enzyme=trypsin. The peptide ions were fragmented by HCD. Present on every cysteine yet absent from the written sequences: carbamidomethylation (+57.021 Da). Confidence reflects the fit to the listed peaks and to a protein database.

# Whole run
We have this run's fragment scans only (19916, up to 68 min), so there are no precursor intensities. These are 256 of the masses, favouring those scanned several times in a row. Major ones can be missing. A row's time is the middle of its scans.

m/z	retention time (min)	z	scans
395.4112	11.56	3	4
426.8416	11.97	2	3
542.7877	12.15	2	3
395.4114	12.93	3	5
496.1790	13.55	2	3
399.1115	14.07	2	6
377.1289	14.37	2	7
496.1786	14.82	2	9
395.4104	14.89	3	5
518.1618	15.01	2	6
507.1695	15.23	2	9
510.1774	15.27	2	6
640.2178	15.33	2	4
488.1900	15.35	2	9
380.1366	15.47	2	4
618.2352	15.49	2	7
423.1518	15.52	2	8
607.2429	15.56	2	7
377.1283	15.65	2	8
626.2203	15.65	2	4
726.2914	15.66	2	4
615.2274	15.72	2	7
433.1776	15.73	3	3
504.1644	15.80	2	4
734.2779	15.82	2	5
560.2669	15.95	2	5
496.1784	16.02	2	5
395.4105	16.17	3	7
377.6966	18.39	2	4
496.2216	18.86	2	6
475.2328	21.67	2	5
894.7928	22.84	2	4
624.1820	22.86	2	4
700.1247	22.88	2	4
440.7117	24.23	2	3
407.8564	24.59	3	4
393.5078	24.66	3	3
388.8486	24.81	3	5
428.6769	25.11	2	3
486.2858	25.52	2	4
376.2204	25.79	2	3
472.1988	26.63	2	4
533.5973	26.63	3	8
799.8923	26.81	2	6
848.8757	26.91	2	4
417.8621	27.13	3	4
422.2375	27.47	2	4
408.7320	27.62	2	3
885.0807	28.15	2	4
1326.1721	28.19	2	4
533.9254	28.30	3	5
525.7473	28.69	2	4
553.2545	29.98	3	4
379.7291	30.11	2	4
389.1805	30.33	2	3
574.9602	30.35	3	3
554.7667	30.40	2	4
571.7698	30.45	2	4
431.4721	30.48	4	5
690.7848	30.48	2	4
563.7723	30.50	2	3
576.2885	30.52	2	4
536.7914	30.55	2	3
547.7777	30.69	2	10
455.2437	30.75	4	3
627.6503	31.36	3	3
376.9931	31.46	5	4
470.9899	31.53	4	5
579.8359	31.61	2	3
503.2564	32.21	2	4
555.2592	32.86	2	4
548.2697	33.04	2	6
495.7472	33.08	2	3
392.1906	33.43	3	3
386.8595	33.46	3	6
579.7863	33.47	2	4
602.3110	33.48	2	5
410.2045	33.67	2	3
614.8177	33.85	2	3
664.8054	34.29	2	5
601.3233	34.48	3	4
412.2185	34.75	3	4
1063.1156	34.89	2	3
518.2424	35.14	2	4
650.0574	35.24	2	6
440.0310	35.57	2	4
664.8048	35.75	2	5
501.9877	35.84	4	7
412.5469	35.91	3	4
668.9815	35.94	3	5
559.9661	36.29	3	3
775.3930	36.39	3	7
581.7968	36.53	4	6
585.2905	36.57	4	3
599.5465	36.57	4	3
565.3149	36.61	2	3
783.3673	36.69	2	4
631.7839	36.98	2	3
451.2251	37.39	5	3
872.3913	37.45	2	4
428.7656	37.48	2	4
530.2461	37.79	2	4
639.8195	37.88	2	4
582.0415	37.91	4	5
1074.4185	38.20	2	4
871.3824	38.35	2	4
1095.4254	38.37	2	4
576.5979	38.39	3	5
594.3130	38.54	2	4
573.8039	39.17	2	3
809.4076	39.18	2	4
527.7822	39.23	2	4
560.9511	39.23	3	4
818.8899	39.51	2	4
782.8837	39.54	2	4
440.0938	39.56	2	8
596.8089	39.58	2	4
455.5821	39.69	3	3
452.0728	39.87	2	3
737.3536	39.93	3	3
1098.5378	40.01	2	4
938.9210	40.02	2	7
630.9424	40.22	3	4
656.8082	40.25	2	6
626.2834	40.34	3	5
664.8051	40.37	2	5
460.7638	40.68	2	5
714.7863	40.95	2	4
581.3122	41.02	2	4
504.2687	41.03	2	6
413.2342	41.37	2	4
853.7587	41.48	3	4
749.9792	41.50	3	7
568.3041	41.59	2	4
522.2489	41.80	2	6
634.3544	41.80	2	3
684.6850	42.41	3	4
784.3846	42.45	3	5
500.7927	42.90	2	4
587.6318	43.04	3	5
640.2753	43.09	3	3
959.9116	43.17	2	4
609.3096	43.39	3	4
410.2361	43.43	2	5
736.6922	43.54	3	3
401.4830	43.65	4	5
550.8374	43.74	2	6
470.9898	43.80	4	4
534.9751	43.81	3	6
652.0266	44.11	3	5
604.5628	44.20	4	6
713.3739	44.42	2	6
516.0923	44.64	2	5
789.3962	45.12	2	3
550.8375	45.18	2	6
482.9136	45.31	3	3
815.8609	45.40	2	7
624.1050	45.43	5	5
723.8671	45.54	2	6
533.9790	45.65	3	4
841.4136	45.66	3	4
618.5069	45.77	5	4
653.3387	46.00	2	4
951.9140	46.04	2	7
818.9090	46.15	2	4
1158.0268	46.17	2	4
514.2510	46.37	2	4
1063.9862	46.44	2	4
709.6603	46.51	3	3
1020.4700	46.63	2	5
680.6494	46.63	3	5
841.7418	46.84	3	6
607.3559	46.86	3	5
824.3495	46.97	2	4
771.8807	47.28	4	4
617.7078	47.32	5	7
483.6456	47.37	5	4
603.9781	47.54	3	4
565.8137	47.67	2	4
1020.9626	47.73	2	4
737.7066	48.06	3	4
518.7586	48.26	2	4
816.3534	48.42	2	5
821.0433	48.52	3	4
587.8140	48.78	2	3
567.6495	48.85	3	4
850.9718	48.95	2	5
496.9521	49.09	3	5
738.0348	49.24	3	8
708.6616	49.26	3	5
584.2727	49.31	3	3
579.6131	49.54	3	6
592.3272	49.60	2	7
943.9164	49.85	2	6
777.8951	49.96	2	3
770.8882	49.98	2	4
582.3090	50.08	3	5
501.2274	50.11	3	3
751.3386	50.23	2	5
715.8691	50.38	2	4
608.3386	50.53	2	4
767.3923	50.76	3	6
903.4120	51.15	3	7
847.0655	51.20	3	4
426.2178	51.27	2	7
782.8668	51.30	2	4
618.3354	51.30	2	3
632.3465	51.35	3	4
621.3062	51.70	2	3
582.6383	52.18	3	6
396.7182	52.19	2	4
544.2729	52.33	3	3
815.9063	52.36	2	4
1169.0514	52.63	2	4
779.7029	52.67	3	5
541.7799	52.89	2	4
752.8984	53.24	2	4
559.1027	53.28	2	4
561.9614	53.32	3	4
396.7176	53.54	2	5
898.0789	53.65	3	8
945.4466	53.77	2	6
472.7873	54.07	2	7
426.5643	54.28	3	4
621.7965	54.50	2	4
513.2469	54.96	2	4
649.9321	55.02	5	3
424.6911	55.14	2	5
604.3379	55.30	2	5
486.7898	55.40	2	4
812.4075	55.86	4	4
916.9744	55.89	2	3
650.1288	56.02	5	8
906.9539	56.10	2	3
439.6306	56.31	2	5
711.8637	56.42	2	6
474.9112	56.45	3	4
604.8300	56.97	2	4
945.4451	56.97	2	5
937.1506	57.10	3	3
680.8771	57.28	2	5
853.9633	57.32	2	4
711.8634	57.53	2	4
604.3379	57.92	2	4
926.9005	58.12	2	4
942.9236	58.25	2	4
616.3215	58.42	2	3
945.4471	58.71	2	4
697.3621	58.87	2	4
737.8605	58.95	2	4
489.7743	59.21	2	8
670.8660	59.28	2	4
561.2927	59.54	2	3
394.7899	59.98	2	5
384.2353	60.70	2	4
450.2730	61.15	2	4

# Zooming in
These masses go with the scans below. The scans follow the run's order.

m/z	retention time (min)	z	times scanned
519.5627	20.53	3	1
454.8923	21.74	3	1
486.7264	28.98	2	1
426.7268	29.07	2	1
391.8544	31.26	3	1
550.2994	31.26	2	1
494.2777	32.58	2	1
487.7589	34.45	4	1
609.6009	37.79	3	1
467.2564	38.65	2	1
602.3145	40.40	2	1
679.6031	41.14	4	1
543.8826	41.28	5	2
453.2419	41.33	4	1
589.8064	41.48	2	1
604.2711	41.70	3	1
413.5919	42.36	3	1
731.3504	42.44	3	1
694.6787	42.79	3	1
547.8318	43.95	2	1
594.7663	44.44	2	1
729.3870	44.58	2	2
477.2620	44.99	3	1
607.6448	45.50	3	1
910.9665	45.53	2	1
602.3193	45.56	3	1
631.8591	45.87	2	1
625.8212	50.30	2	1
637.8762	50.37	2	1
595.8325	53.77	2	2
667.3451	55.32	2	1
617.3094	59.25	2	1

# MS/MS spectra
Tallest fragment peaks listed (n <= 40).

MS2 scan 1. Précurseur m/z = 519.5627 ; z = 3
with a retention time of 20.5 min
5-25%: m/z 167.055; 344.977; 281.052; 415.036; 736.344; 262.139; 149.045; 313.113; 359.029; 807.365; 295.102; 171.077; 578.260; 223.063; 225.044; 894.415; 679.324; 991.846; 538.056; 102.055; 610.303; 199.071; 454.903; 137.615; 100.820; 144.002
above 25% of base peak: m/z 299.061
Peak annotations:
y2 +DK: 262.14
y6: 679.32
y7 +G: 736.34
y9 +SA: 894.42
y12^2+ +SSS: 578.26
b2-18: 199.07
b3-18: 313.11
a1: 102.06
Candidate: ESNASSSSAGSSKDDK (90%)

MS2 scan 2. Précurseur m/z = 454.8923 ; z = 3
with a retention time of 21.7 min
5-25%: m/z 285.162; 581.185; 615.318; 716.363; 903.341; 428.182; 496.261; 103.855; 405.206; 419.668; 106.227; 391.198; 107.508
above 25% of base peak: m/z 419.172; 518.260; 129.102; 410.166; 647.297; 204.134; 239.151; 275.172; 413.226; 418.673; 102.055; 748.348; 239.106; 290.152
Peak annotations:
y2 +GK: 204.13
y3 +A: 275.17
y6 +GGE: 518.26
y7 +E: 647.30
y8 +T: 748.35
b2 +RQ: 285.16
b3 +Q: 413.23
b5 +TT: 615.32
b6 +T: 716.36
y1-18: 129.10
b4-18: 496.26
Imm-E: 102.06
Candidate: RQQTTTEGGEAGK (99%)

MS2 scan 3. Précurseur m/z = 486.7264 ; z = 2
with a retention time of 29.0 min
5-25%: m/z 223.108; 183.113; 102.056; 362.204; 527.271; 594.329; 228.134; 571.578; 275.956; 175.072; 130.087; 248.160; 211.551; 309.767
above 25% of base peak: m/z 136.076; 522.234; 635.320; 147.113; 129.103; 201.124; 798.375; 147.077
Peak annotations:
y1 +K: 147.11
y2 +T: 248.16
y3 +N: 362.20
y4 +C: 522.23
y5 +L: 635.32
y6 +Y: 798.38
b2 +SS: 175.07
y1-18: 129.10
y1-17: 130.09
a2: 147.08
Imm-Y: 136.08
Candidate: SSYLCNTK (99%)

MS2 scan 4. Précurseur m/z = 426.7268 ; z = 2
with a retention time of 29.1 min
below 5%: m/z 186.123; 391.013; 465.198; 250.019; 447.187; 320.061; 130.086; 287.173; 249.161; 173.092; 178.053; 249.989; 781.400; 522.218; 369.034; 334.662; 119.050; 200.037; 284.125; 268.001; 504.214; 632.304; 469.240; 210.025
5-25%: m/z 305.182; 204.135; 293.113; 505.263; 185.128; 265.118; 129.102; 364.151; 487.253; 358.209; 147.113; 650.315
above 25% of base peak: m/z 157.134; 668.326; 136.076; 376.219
Peak annotations:
y1 +K: 147.11
y2 +G: 204.14
y3 +T: 305.18
y4 +A: 376.22
y5 +E: 505.26
y6 +Y: 668.33
y6^2+: 334.66
b2 +AI: 185.13
y1-18: 129.10
y1-17: 130.09
y2-18: 186.12
y3-18: 287.17
y4-18: 358.21
y5-18: 487.25
y6-18: 650.32
a2: 157.13
int AT: 173.09
int YE-28: 265.12
int YE: 293.11
int YEA: 364.15
int YEAT: 465.20
Imm-Y: 136.08
Candidate: AIYEATGK (99%)

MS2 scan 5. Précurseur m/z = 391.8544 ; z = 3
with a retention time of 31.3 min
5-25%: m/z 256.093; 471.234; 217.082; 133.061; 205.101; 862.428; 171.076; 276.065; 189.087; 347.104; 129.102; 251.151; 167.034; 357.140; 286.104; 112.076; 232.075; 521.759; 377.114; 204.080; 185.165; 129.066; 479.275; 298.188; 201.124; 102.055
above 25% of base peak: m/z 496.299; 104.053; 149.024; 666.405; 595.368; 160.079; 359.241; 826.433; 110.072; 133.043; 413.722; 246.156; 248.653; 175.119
Peak annotations:
y1 +R: 175.12
y2 +A: 246.16
y3 +L: 359.24
y4 +H: 496.30
y4^2+: 248.65
y5 +V: 595.37
y5^2+: 298.19
y6 +A: 666.41
y7 +C: 826.43
y7^2+: 413.72
y8^2+ +D: 471.23
y9^2+ +T: 521.76
y4-17: 479.28
a2: 205.10
int TD-28: 189.09
int CA-28: 204.08
int TD: 217.08
int CA: 232.08
int HL: 251.15
int DC: 276.07
int DCA: 347.10
int TDC: 377.11
Imm-M: 104.05
Imm-H: 110.07
Imm-C(cam): 133.04
Candidate: MTDCAVHLAR (99%)

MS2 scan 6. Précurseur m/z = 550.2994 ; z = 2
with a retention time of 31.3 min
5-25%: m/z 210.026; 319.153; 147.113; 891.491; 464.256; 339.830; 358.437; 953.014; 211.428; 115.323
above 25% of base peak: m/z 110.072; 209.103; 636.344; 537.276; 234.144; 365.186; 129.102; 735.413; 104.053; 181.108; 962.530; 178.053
Peak annotations:
y1 +K: 147.11
y2 +S: 234.14
y3 +M: 365.19
y4 +V: 464.26
y8: 891.49
y9 +A: 962.53
b2 +HA: 209.10
b5 +QSL: 537.28
b6 +V: 636.34
b7 +V: 735.41
y1-18: 129.10
b3-18: 319.15
a2: 181.11
Imm-M: 104.05
Imm-H: 110.07
Candidate: HAQSLVVMSK (99%)

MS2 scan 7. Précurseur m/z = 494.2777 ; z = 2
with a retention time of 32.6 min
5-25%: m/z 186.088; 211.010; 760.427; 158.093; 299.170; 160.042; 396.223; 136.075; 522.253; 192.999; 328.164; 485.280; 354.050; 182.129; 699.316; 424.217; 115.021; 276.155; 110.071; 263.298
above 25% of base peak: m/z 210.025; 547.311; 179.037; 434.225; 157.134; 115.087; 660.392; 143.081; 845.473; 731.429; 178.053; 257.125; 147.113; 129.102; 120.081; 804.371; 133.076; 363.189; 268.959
Peak annotations:
y1 +K: 147.11
y2 +E: 276.16
y3 +S: 363.19
y4 +A: 434.23
y5 +I: 547.31
y6 +L: 660.39
y7 +A: 731.43
y8 +N: 845.47
b2 +AA: 143.08
b3 +N: 257.13
b4 +A: 328.16
y1-18: 129.10
b5-17: 424.22
a2: 115.09
int AN-28: 158.09
int AN: 186.09
int NAL: 299.17
Candidate: AANALIASEK (99%)

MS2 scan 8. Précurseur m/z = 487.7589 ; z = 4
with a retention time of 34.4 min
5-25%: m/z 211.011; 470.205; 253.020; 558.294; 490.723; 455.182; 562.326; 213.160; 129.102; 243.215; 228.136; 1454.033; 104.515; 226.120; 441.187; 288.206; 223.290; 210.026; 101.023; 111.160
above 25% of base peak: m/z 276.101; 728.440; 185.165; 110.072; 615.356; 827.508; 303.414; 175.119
Peak annotations:
y1 +R: 175.12
y2 +L: 288.21
y5 +NNV: 615.36
y6 +L: 728.44
y7 +V: 827.51
b2 +LV: 213.16
a2: 185.17
int LN: 228.14
Imm-H: 110.07
Candidate: LVM(+15.99)NNHTGTHVLNNVLR (90%)

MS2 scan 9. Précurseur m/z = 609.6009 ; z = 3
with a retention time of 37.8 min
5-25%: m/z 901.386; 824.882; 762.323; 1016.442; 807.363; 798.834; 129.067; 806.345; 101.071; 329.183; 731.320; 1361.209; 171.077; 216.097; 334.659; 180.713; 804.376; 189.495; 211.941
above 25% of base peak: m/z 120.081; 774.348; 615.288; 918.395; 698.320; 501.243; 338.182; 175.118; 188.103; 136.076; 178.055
Peak annotations:
y1 +R: 175.12
y2 +Y: 338.18
y3 +Y: 501.24
y4 +N: 615.29
y5 +M(+15.99): 762.32
y12^2+: 806.35
b2 +NT: 216.10
b8: 918.40
y5-64: 698.32
y12-64^2+: 774.35
b8-17: 901.39
a2: 188.10
Imm-F: 120.08
Imm-Y: 136.08
Candidate: NTYRPDGNFM(+15.99)NYYR (99%)

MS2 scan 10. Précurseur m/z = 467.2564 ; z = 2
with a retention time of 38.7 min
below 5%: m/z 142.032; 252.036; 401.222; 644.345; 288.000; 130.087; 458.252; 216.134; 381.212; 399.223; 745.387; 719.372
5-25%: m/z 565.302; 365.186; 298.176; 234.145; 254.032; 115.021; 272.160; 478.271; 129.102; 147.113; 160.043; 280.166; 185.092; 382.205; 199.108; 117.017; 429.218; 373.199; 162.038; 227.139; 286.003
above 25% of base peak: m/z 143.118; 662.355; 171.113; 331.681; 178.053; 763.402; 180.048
Peak annotations:
y1 +K: 147.11
y2 +S: 234.15
y3 +M: 365.19
y4 +I: 478.27
y5 +S: 565.30
y6 +P: 662.36
y6^2+: 331.68
y7 +T: 763.40
y7^2+: 382.21
b2 +GI: 171.11
b3 +T: 272.16
y1-18: 129.10
y1-17: 130.09
y2-18: 216.13
y6-18: 644.35
y7-18: 745.39
y7-18^2+: 373.20
a2: 143.12
prec-18^2+: 458.25
int PS: 185.09
int TP: 199.11
int PSI-18: 280.17
int PSI: 298.18
int ITPS: 399.22
int PSIM: 429.22
Candidate: GITPSIMSK (99%)

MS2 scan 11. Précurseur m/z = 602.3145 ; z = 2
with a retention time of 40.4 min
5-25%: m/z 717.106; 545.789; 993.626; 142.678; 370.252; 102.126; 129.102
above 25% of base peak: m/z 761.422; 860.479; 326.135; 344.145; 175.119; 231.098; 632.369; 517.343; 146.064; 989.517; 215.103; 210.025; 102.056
Peak annotations:
y1 +R: 175.12
y4 +TIK: 517.34
y5 +D: 632.37
y6 +E: 761.42
y7 +V: 860.48
y8 +E: 989.52
y9^2+ +T: 545.79
b2 +(+42.01)-AT: 215.10
b3 +E: 344.15
b3-18: 326.14
int TE: 231.10
Imm-E: 102.06
Candidate: (+42.01)-ATEVEDTIKR (99%)

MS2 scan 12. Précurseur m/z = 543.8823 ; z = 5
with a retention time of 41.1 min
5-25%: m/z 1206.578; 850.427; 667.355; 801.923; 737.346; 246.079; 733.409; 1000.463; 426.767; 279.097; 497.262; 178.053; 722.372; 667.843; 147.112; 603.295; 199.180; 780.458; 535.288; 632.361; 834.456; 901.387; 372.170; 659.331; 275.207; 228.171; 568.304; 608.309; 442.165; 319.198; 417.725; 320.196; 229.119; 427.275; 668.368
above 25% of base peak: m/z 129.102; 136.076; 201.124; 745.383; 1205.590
Peak annotations:
y1 +K: 147.11
y2 +K: 275.21
y5 +DEL: 632.36
y6 +T: 733.41
y7 +T: 834.46
y7^2+: 417.73
y10 +PNC: 1205.59
y10^2+: 603.30
y11^2+ +K: 667.36
y13^2+ +GV: 745.38
y13^3+: 497.26
y14^2+ +L: 801.92
b2 +VK: 228.17
b6: 722.37
b8 +YD: 1000.46
y1-18: 129.10
int DI-28: 201.12
int DI: 229.12
int YD: 279.10
Imm-Y: 136.08
Candidate: VKETTYYDILGVKPNCTTDELKK (99%)

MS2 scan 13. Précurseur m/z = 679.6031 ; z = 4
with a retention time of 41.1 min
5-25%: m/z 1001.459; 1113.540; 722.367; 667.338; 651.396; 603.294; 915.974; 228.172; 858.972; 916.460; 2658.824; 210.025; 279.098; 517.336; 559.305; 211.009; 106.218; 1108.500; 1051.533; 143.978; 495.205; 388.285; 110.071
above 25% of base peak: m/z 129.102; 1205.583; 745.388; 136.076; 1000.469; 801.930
The same neutral mass as scan 12, at another charge and at about the same time. Recurring here: that scan's b2, b6, b8, y10, y10^2+, y13^2+ and y14^2+.
Peak annotations:
y3 +LKK: 388.29
y4 +E: 517.34
y10: 1205.58
y10^2+: 603.29
y11^2+ +K: 667.34
y13^2+ +GV: 745.39
y14^2+ +L: 801.93
y16^2+ +DI: 915.97
b2 +VK: 228.17
b5 +ETT: 559.31
b6 +Y: 722.37
b8 +YD: 1000.47
b9 +I: 1113.54
y1-18: 129.10
int YD: 279.10
int ETTY: 495.21
Imm-Y: 136.08
Candidate: VKETTYYDILGVKPNCTTDELKK (99%)

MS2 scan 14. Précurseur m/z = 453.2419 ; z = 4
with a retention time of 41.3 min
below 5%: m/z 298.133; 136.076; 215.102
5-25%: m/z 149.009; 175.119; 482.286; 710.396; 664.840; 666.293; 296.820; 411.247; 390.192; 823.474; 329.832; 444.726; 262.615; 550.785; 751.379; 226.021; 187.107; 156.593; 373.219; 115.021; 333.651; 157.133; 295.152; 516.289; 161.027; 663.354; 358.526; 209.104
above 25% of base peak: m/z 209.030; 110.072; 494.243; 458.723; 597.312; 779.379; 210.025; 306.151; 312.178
Peak annotations:
y1 +R: 175.12
y2 +H: 312.18
y2^2+: 156.59
y3 +V: 411.25
y4 +A: 482.29
y5 +D: 597.31
y6 +L: 710.40
y7 +L: 823.47
y9^2+ +HA: 516.29
b4^2+: 262.62
b5^2+ +A: 298.13
b6 +A: 666.29
b6^2+: 333.65
b7 +L: 779.38
b7^2+: 390.19
b8^2+ +H: 458.72
b8^3+: 306.15
b9^2+ +A: 494.24
b9^3+: 329.83
b10^2+ +L: 550.79
b12^2+ +LD: 664.84
y2-17: 295.15
int HA: 209.10
Imm-H: 110.07
Candidate: HRDDAALHALLDAVHR (99%)

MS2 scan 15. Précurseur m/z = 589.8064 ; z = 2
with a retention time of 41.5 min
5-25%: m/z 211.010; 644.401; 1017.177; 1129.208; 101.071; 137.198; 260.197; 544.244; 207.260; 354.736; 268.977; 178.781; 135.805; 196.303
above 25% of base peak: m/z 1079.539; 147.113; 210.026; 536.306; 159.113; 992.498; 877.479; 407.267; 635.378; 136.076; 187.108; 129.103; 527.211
Peak annotations:
y1 +K: 147.11
y2 +L: 260.20
y3 +F: 407.27
y4 +E: 536.31
y5 +V: 635.38
y7 +NQ: 877.48
y8 +D: 992.50
y9 +S: 1079.54
b2 +VS: 187.11
y1-18: 129.10
b5-17: 527.21
a2: 159.11
Imm-Q: 101.07
Candidate: VSDNQVEFLK (99%)

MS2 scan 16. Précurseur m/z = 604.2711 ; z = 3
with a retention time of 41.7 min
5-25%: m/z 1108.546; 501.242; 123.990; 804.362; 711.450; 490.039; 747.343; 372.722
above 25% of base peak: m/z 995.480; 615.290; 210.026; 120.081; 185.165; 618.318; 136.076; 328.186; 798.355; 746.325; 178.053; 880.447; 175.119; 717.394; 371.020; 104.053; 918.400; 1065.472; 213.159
Compared with scan 9, this peptide measures about 15.99 Da lighter. The peaks in common include that scan's b8, y1, y3 and y4. Shifted by that mass, divided by the ion's charge: scan 9's y5 to 746.33, y12^2+ to 798.36.
Peak annotations:
y1 +R: 175.12
y3 +YY: 501.24
y4 +N: 615.29
y5 +M: 746.33
y12^2+: 798.36
b6: 747.34
b7 +G: 804.36
b8 +N: 918.40
b9 +F: 1065.47
Imm-M: 104.05
Imm-F: 120.08
Imm-Y: 136.08
Candidate: NTYRPDGNFMNYYR (99%)

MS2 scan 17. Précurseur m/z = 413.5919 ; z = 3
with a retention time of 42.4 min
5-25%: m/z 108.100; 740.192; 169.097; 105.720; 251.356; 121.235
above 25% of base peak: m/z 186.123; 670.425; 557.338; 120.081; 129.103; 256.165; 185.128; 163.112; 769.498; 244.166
Peak annotations:
y2 +PK: 244.17
y5 +ANK: 557.34
y6 +L: 670.43
y7 +V: 769.50
y1-18: 129.10
a2: 186.12
int LA: 185.13
int LAA: 256.17
Candidate: NVLAAVLANKPK picked at isotope +1 (90%)

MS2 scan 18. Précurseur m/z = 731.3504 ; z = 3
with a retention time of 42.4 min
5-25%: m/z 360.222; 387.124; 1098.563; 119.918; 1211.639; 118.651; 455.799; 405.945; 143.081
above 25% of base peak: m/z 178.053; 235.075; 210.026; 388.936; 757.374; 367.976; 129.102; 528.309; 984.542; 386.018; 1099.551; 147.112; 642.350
Peak annotations:
y1 +K: 147.11
y3 +NV: 360.22
y5 +PA: 528.31
y6 +N: 642.35
y7 +D: 757.37
y10 +DLL: 1098.56
y11 +I: 1211.64
b2 +M(+15.99)S: 235.08
y1-18: 129.10
Candidate: M(+15.99)SASEEDSKIDLLDNPANVK (90%)

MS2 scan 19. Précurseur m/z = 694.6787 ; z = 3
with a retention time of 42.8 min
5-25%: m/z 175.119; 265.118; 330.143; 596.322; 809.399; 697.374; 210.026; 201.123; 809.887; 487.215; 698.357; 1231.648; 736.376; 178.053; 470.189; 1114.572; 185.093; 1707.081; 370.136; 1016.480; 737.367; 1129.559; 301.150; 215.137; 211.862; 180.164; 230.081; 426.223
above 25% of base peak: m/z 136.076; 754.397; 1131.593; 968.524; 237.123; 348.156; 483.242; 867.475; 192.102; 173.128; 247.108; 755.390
Peak annotations:
y1 +R: 175.12
y3 +NH: 426.22
y4 +G: 483.24
y5 +I: 596.32
y6 +T: 697.37
y7 +G: 754.40
y8 +L: 867.48
y9 +T: 968.52
y10 +Y: 1131.59
y15^2+: 809.40
b2 +YT: 265.12
y7-18: 736.38
y7-17: 737.37
y10-17: 1114.57
b2-18: 247.11
b3-18: 348.16
a2: 237.12
int TV-28: 173.13
int TV: 201.12
int SNV: 301.15
Imm-Y: 136.08
Candidate: YTTVGESNVYTLGTIGNHR (99%)

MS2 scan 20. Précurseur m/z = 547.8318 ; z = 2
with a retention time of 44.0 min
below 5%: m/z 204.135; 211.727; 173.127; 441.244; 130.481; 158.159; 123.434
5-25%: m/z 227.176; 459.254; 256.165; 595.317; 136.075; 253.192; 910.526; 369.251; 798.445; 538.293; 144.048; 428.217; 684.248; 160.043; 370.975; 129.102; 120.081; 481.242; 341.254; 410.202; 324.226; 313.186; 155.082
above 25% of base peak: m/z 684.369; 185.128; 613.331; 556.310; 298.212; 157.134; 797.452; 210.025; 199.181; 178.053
Peak annotations:
y2 +GK: 204.14
y5 +PGT: 459.25
y6 +P: 556.31
y7 +G: 613.33
y8 +A: 684.37
y9 +L: 797.45
b2 +AL: 185.13
b3 +L: 298.21
y1-18: 129.10
y5-18: 441.24
y6-18: 538.29
y7-18: 595.32
a2: 157.13
int GP: 155.08
int LL-28: 199.18
int LL: 227.18
int PPGTG: 410.20
Candidate: ALLLAGPPGTGK (99%)

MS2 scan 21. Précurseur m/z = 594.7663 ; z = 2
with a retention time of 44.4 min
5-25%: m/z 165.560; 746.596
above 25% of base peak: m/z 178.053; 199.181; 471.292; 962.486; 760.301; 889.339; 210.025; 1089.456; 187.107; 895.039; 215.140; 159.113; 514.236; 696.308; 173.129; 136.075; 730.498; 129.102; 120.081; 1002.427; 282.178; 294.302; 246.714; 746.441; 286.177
Peak annotations:
y4: 514.24
y6 +DM: 760.30
y7 +E: 889.34
y8 +L: 1002.43
y9 +S: 1089.46
b2 +VS: 187.11
y1-18: 129.10
b3-18: 282.18
a2: 159.11
Imm-Y: 136.08
Candidate: VSLEDMYM(+15.99)GK (95%); alternatively VSLEDM(+15.99)YMGK (5%)
The fragments leave the site open.

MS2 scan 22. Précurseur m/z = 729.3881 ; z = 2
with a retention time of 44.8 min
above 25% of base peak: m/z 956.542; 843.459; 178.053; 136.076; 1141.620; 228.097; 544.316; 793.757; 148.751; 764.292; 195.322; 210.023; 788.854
Peak annotations:
y5: 544.32
y8 +DAL: 843.46
y9 +L: 956.54
y11 +GQ: 1141.62
b3-18: 228.10
Candidate: SASAGQLDALQAAVR (90%)

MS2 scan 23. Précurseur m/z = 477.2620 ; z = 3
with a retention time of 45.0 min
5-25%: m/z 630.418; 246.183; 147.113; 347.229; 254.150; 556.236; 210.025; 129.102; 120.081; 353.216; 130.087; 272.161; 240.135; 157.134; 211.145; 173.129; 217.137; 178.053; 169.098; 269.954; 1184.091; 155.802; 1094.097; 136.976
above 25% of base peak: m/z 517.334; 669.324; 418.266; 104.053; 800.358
Peak annotations:
y1 +K: 147.11
y2 +V: 246.18
y3 +T: 347.23
y4 +A: 418.27
y5 +V: 517.33
y6 +I: 630.42
b2 +LP: 211.15
b4 +AA: 353.22
b8: 669.32
b9 +M: 800.36
y1-18: 129.10
y1-17: 130.09
int PA: 169.10
int PAA: 240.14
int VAT-18: 254.15
int VAT: 272.16
Imm-M: 104.05
Candidate: LPAAGSGDMIVATVK (99%)

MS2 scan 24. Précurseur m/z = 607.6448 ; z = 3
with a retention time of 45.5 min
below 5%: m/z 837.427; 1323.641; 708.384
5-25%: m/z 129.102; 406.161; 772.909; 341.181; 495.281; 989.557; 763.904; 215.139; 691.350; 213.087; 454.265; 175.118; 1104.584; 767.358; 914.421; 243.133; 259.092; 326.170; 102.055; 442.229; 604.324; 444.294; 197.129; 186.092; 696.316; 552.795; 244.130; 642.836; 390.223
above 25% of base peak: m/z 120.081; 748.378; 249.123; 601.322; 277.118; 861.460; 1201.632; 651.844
Peak annotations:
y1 +R: 175.12
y4 +GLV: 444.29
y5 +C: 604.32
y6 +S: 691.35
y7 +G: 748.38
y8 +L: 861.46
y9 +K: 989.56
y9^2+: 495.28
y10 +D: 1104.58
y10^2+: 552.80
y11 +P: 1201.63
y11^2+: 601.32
y12^2+ +T: 651.84
y13^2+ +L: 708.38
y14^2+ +E: 772.91
y15^2+ +E: 837.43
b2 +FE: 277.12
b3 +E: 406.16
y12-18^2+: 642.84
y14-18^2+: 763.90
a2: 249.12
int LT-18: 197.13
int PD: 213.09
int LT: 215.14
int EL: 243.13
int DK: 244.13
int EE: 259.09
int PDK: 341.18
int TPDK: 442.23
int PDKL: 454.27
Imm-E: 102.06
Imm-F: 120.08
Candidate: FEELTPDKLGSCGLVR (99%)

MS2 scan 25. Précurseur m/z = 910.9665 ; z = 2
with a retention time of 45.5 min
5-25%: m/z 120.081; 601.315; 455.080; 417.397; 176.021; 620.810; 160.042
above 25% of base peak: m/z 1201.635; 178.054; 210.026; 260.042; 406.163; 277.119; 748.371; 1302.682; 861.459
Same neutral mass as scan 24, at another charge and at about the same time. The peaks in common include that scan's b2, b3, y7, y8, y11 and y11^2+.
Peak annotations:
y7: 748.37
y8 +L: 861.46
y11 +PDK: 1201.64
y11^2+: 601.32
y12 +T: 1302.68
b2 +FE: 277.12
b3 +E: 406.16
Imm-F: 120.08
Candidate: FEELTPDKLGSCGLVR (90%)

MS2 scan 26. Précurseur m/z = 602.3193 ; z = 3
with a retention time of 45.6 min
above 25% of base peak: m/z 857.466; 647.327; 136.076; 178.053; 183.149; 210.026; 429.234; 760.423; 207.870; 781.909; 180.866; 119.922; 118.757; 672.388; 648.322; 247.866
Peak annotations:
y6: 647.33
y7 +I: 760.42
y8 +P: 857.47
y8^2+: 429.23
Imm-Y: 136.08
Candidate: KN(+0.98)GGQIYSVPIGGMVQR (55%); alternatively anything else (45%)

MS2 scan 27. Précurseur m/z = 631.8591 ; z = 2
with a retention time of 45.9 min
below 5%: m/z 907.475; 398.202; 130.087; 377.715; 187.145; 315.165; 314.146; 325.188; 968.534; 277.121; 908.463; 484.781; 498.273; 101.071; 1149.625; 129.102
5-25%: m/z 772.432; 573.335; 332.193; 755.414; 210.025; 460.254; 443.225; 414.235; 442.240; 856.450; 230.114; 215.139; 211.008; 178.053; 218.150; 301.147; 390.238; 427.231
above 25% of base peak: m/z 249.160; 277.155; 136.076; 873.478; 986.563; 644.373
Peak annotations:
y2 +AK: 218.15
y3 +N: 332.19
y4 +Q: 460.25
y5 +L: 573.34
y6 +A: 644.37
y7 +Q: 772.43
y8 +T: 873.48
y9 +L: 986.56
y10 +Y: 1149.63
b2 +LY: 277.16
b3 +L: 390.24
y1-18: 129.10
y1-17: 130.09
y3-17: 315.17
y4-18: 442.24
y4-17: 443.23
y8-17: 856.45
y9-18^2+: 484.78
a2: 249.16
int LT-28: 187.15
int LT: 215.14
int TQ: 230.11
int QNA: 314.15
int LTQA: 414.24
int ALQN: 427.23
Imm-Q: 101.07
Imm-Y: 136.08
Candidate: LYLTQALQNAK (99%)

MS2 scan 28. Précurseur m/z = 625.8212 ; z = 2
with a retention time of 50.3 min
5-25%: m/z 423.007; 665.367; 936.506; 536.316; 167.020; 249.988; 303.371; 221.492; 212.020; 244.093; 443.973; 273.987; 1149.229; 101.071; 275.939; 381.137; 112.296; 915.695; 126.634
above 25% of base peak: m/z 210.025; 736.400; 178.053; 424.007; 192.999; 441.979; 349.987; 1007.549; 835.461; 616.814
Peak annotations:
y4: 536.32
y5 +E: 665.37
y6 +A: 736.40
y7 +V: 835.46
y8 +T: 936.51
y9 +A: 1007.55
b2 +QD: 244.09
a1: 101.07
prec-18^2+: 616.81
Candidate: QDATVAELFTR (99%)

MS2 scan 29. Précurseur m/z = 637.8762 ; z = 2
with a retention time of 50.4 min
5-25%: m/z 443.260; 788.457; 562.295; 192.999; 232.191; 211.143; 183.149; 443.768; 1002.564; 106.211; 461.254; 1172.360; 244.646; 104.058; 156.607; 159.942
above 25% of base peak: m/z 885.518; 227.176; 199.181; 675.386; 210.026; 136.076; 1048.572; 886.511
Peak annotations:
y4: 461.25
y5 +T: 562.30
y6 +L: 675.39
y7 +L: 788.46
y8 +P: 885.52
y8^2+: 443.26
y9 +Y: 1048.57
b2 +IL: 227.18
a2: 199.18
int PL-28: 183.15
int PL: 211.14
Imm-Y: 136.08
Candidate: ILYPLLTNTAR (99%)

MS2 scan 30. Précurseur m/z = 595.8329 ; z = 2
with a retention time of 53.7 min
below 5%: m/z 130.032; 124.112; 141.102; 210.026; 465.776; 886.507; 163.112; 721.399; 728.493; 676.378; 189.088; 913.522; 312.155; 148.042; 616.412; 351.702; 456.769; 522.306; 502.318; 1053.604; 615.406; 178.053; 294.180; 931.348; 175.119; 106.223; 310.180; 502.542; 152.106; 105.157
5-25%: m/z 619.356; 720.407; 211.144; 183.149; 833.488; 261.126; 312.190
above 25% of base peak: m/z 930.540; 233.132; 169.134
Peak annotations:
y1 +R: 175.12
y4 +LFS: 522.31
y5 +P: 619.36
y5^2+: 310.18
y6 +T: 720.41
y7 +L: 833.49
y8 +P: 930.54
y8^2+: 465.78
b2 +M(+15.99)I: 261.13
y6-18^2+: 351.70
y8-17: 913.52
y8-18^2+: 456.77
b3-64: 294.18
a2: 233.13
int IP-28: 183.15
int IP: 211.14
int PLT: 312.19
Candidate: M(+15.99)IPLTPLFSR (99%)

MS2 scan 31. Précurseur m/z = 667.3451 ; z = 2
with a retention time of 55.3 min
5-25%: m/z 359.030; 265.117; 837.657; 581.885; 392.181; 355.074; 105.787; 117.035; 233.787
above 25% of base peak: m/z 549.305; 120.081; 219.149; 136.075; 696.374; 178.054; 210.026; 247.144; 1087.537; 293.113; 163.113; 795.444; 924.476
Peak annotations:
y5: 549.31
y6 +F: 696.37
y7 +V: 795.44
y8 +E: 924.48
y9 +Y: 1087.54
b2 +VF: 247.14
a2: 219.15
int YE-28: 265.12
int YE: 293.11
int YEV: 392.18
Imm-F: 120.08
Imm-Y: 136.08
Candidate: VFYEVFPASFK (99%)

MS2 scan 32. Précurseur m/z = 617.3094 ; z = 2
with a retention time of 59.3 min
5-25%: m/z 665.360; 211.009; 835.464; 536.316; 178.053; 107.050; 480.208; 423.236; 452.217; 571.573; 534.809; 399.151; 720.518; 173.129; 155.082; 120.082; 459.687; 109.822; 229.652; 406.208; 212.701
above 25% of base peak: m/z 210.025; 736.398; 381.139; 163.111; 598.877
Against scan 28, the neutral mass is about 17.02 Da lighter. The peaks in common include that scan's y4, y5, y6 and y7.
Peak annotations:
y3 +FTR: 423.24
y4 +L: 536.32
y5 +E: 665.36
y6 +A: 736.40
y7 +V: 835.46
b4: 399.15
y3-17: 406.21
b4-18: 381.14
b5-18: 480.21
Imm-F: 120.08
Candidate: (-17.03)-QDATVAELFTR (99%)

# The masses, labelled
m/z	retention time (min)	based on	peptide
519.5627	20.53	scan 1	ESNASSSSAGSSKDDK
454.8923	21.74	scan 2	RQQTTTEGGEAGK
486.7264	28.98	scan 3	SSYLCNTK
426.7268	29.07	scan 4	AIYEATGK
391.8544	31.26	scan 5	MTDCAVHLAR
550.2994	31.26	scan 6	HAQSLVVMSK
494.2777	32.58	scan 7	AANALIASEK
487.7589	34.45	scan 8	LVM(+15.99)NNHTGTHVLNNVLR
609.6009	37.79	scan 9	NTYRPDGNFM(+15.99)NYYR
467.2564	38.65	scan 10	GITPSIMSK
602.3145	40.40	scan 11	(+42.01)-ATEVEDTIKR
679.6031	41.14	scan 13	VKETTYYDILGVKPNCTTDELKK
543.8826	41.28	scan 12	VKETTYYDILGVKPNCTTDELKK
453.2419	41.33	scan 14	HRDDAALHALLDAVHR
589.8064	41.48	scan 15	VSDNQVEFLK
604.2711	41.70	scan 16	NTYRPDGNFMNYYR
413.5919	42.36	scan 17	NVLAAVLANKPK picked at isotope +1
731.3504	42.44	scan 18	M(+15.99)SASEEDSKIDLLDNPANVK
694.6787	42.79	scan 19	YTTVGESNVYTLGTIGNHR
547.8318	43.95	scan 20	ALLLAGPPGTGK
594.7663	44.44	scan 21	VSLEDMYM(+15.99)GK (site uncertain)
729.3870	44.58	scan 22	SASAGQLDALQAAVR
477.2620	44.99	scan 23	LPAAGSGDMIVATVK
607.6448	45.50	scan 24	FEELTPDKLGSCGLVR
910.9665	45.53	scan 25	FEELTPDKLGSCGLVR
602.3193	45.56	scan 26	KN(+0.98)GGQIYSVPIGGMVQR (uncertain)
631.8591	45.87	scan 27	LYLTQALQNAK
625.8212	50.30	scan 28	QDATVAELFTR
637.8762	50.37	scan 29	ILYPLLTNTAR
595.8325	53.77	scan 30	M(+15.99)IPLTPLFSR
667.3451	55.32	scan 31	VFYEVFPASFK
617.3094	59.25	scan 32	(-17.03)-QDATVAELFTR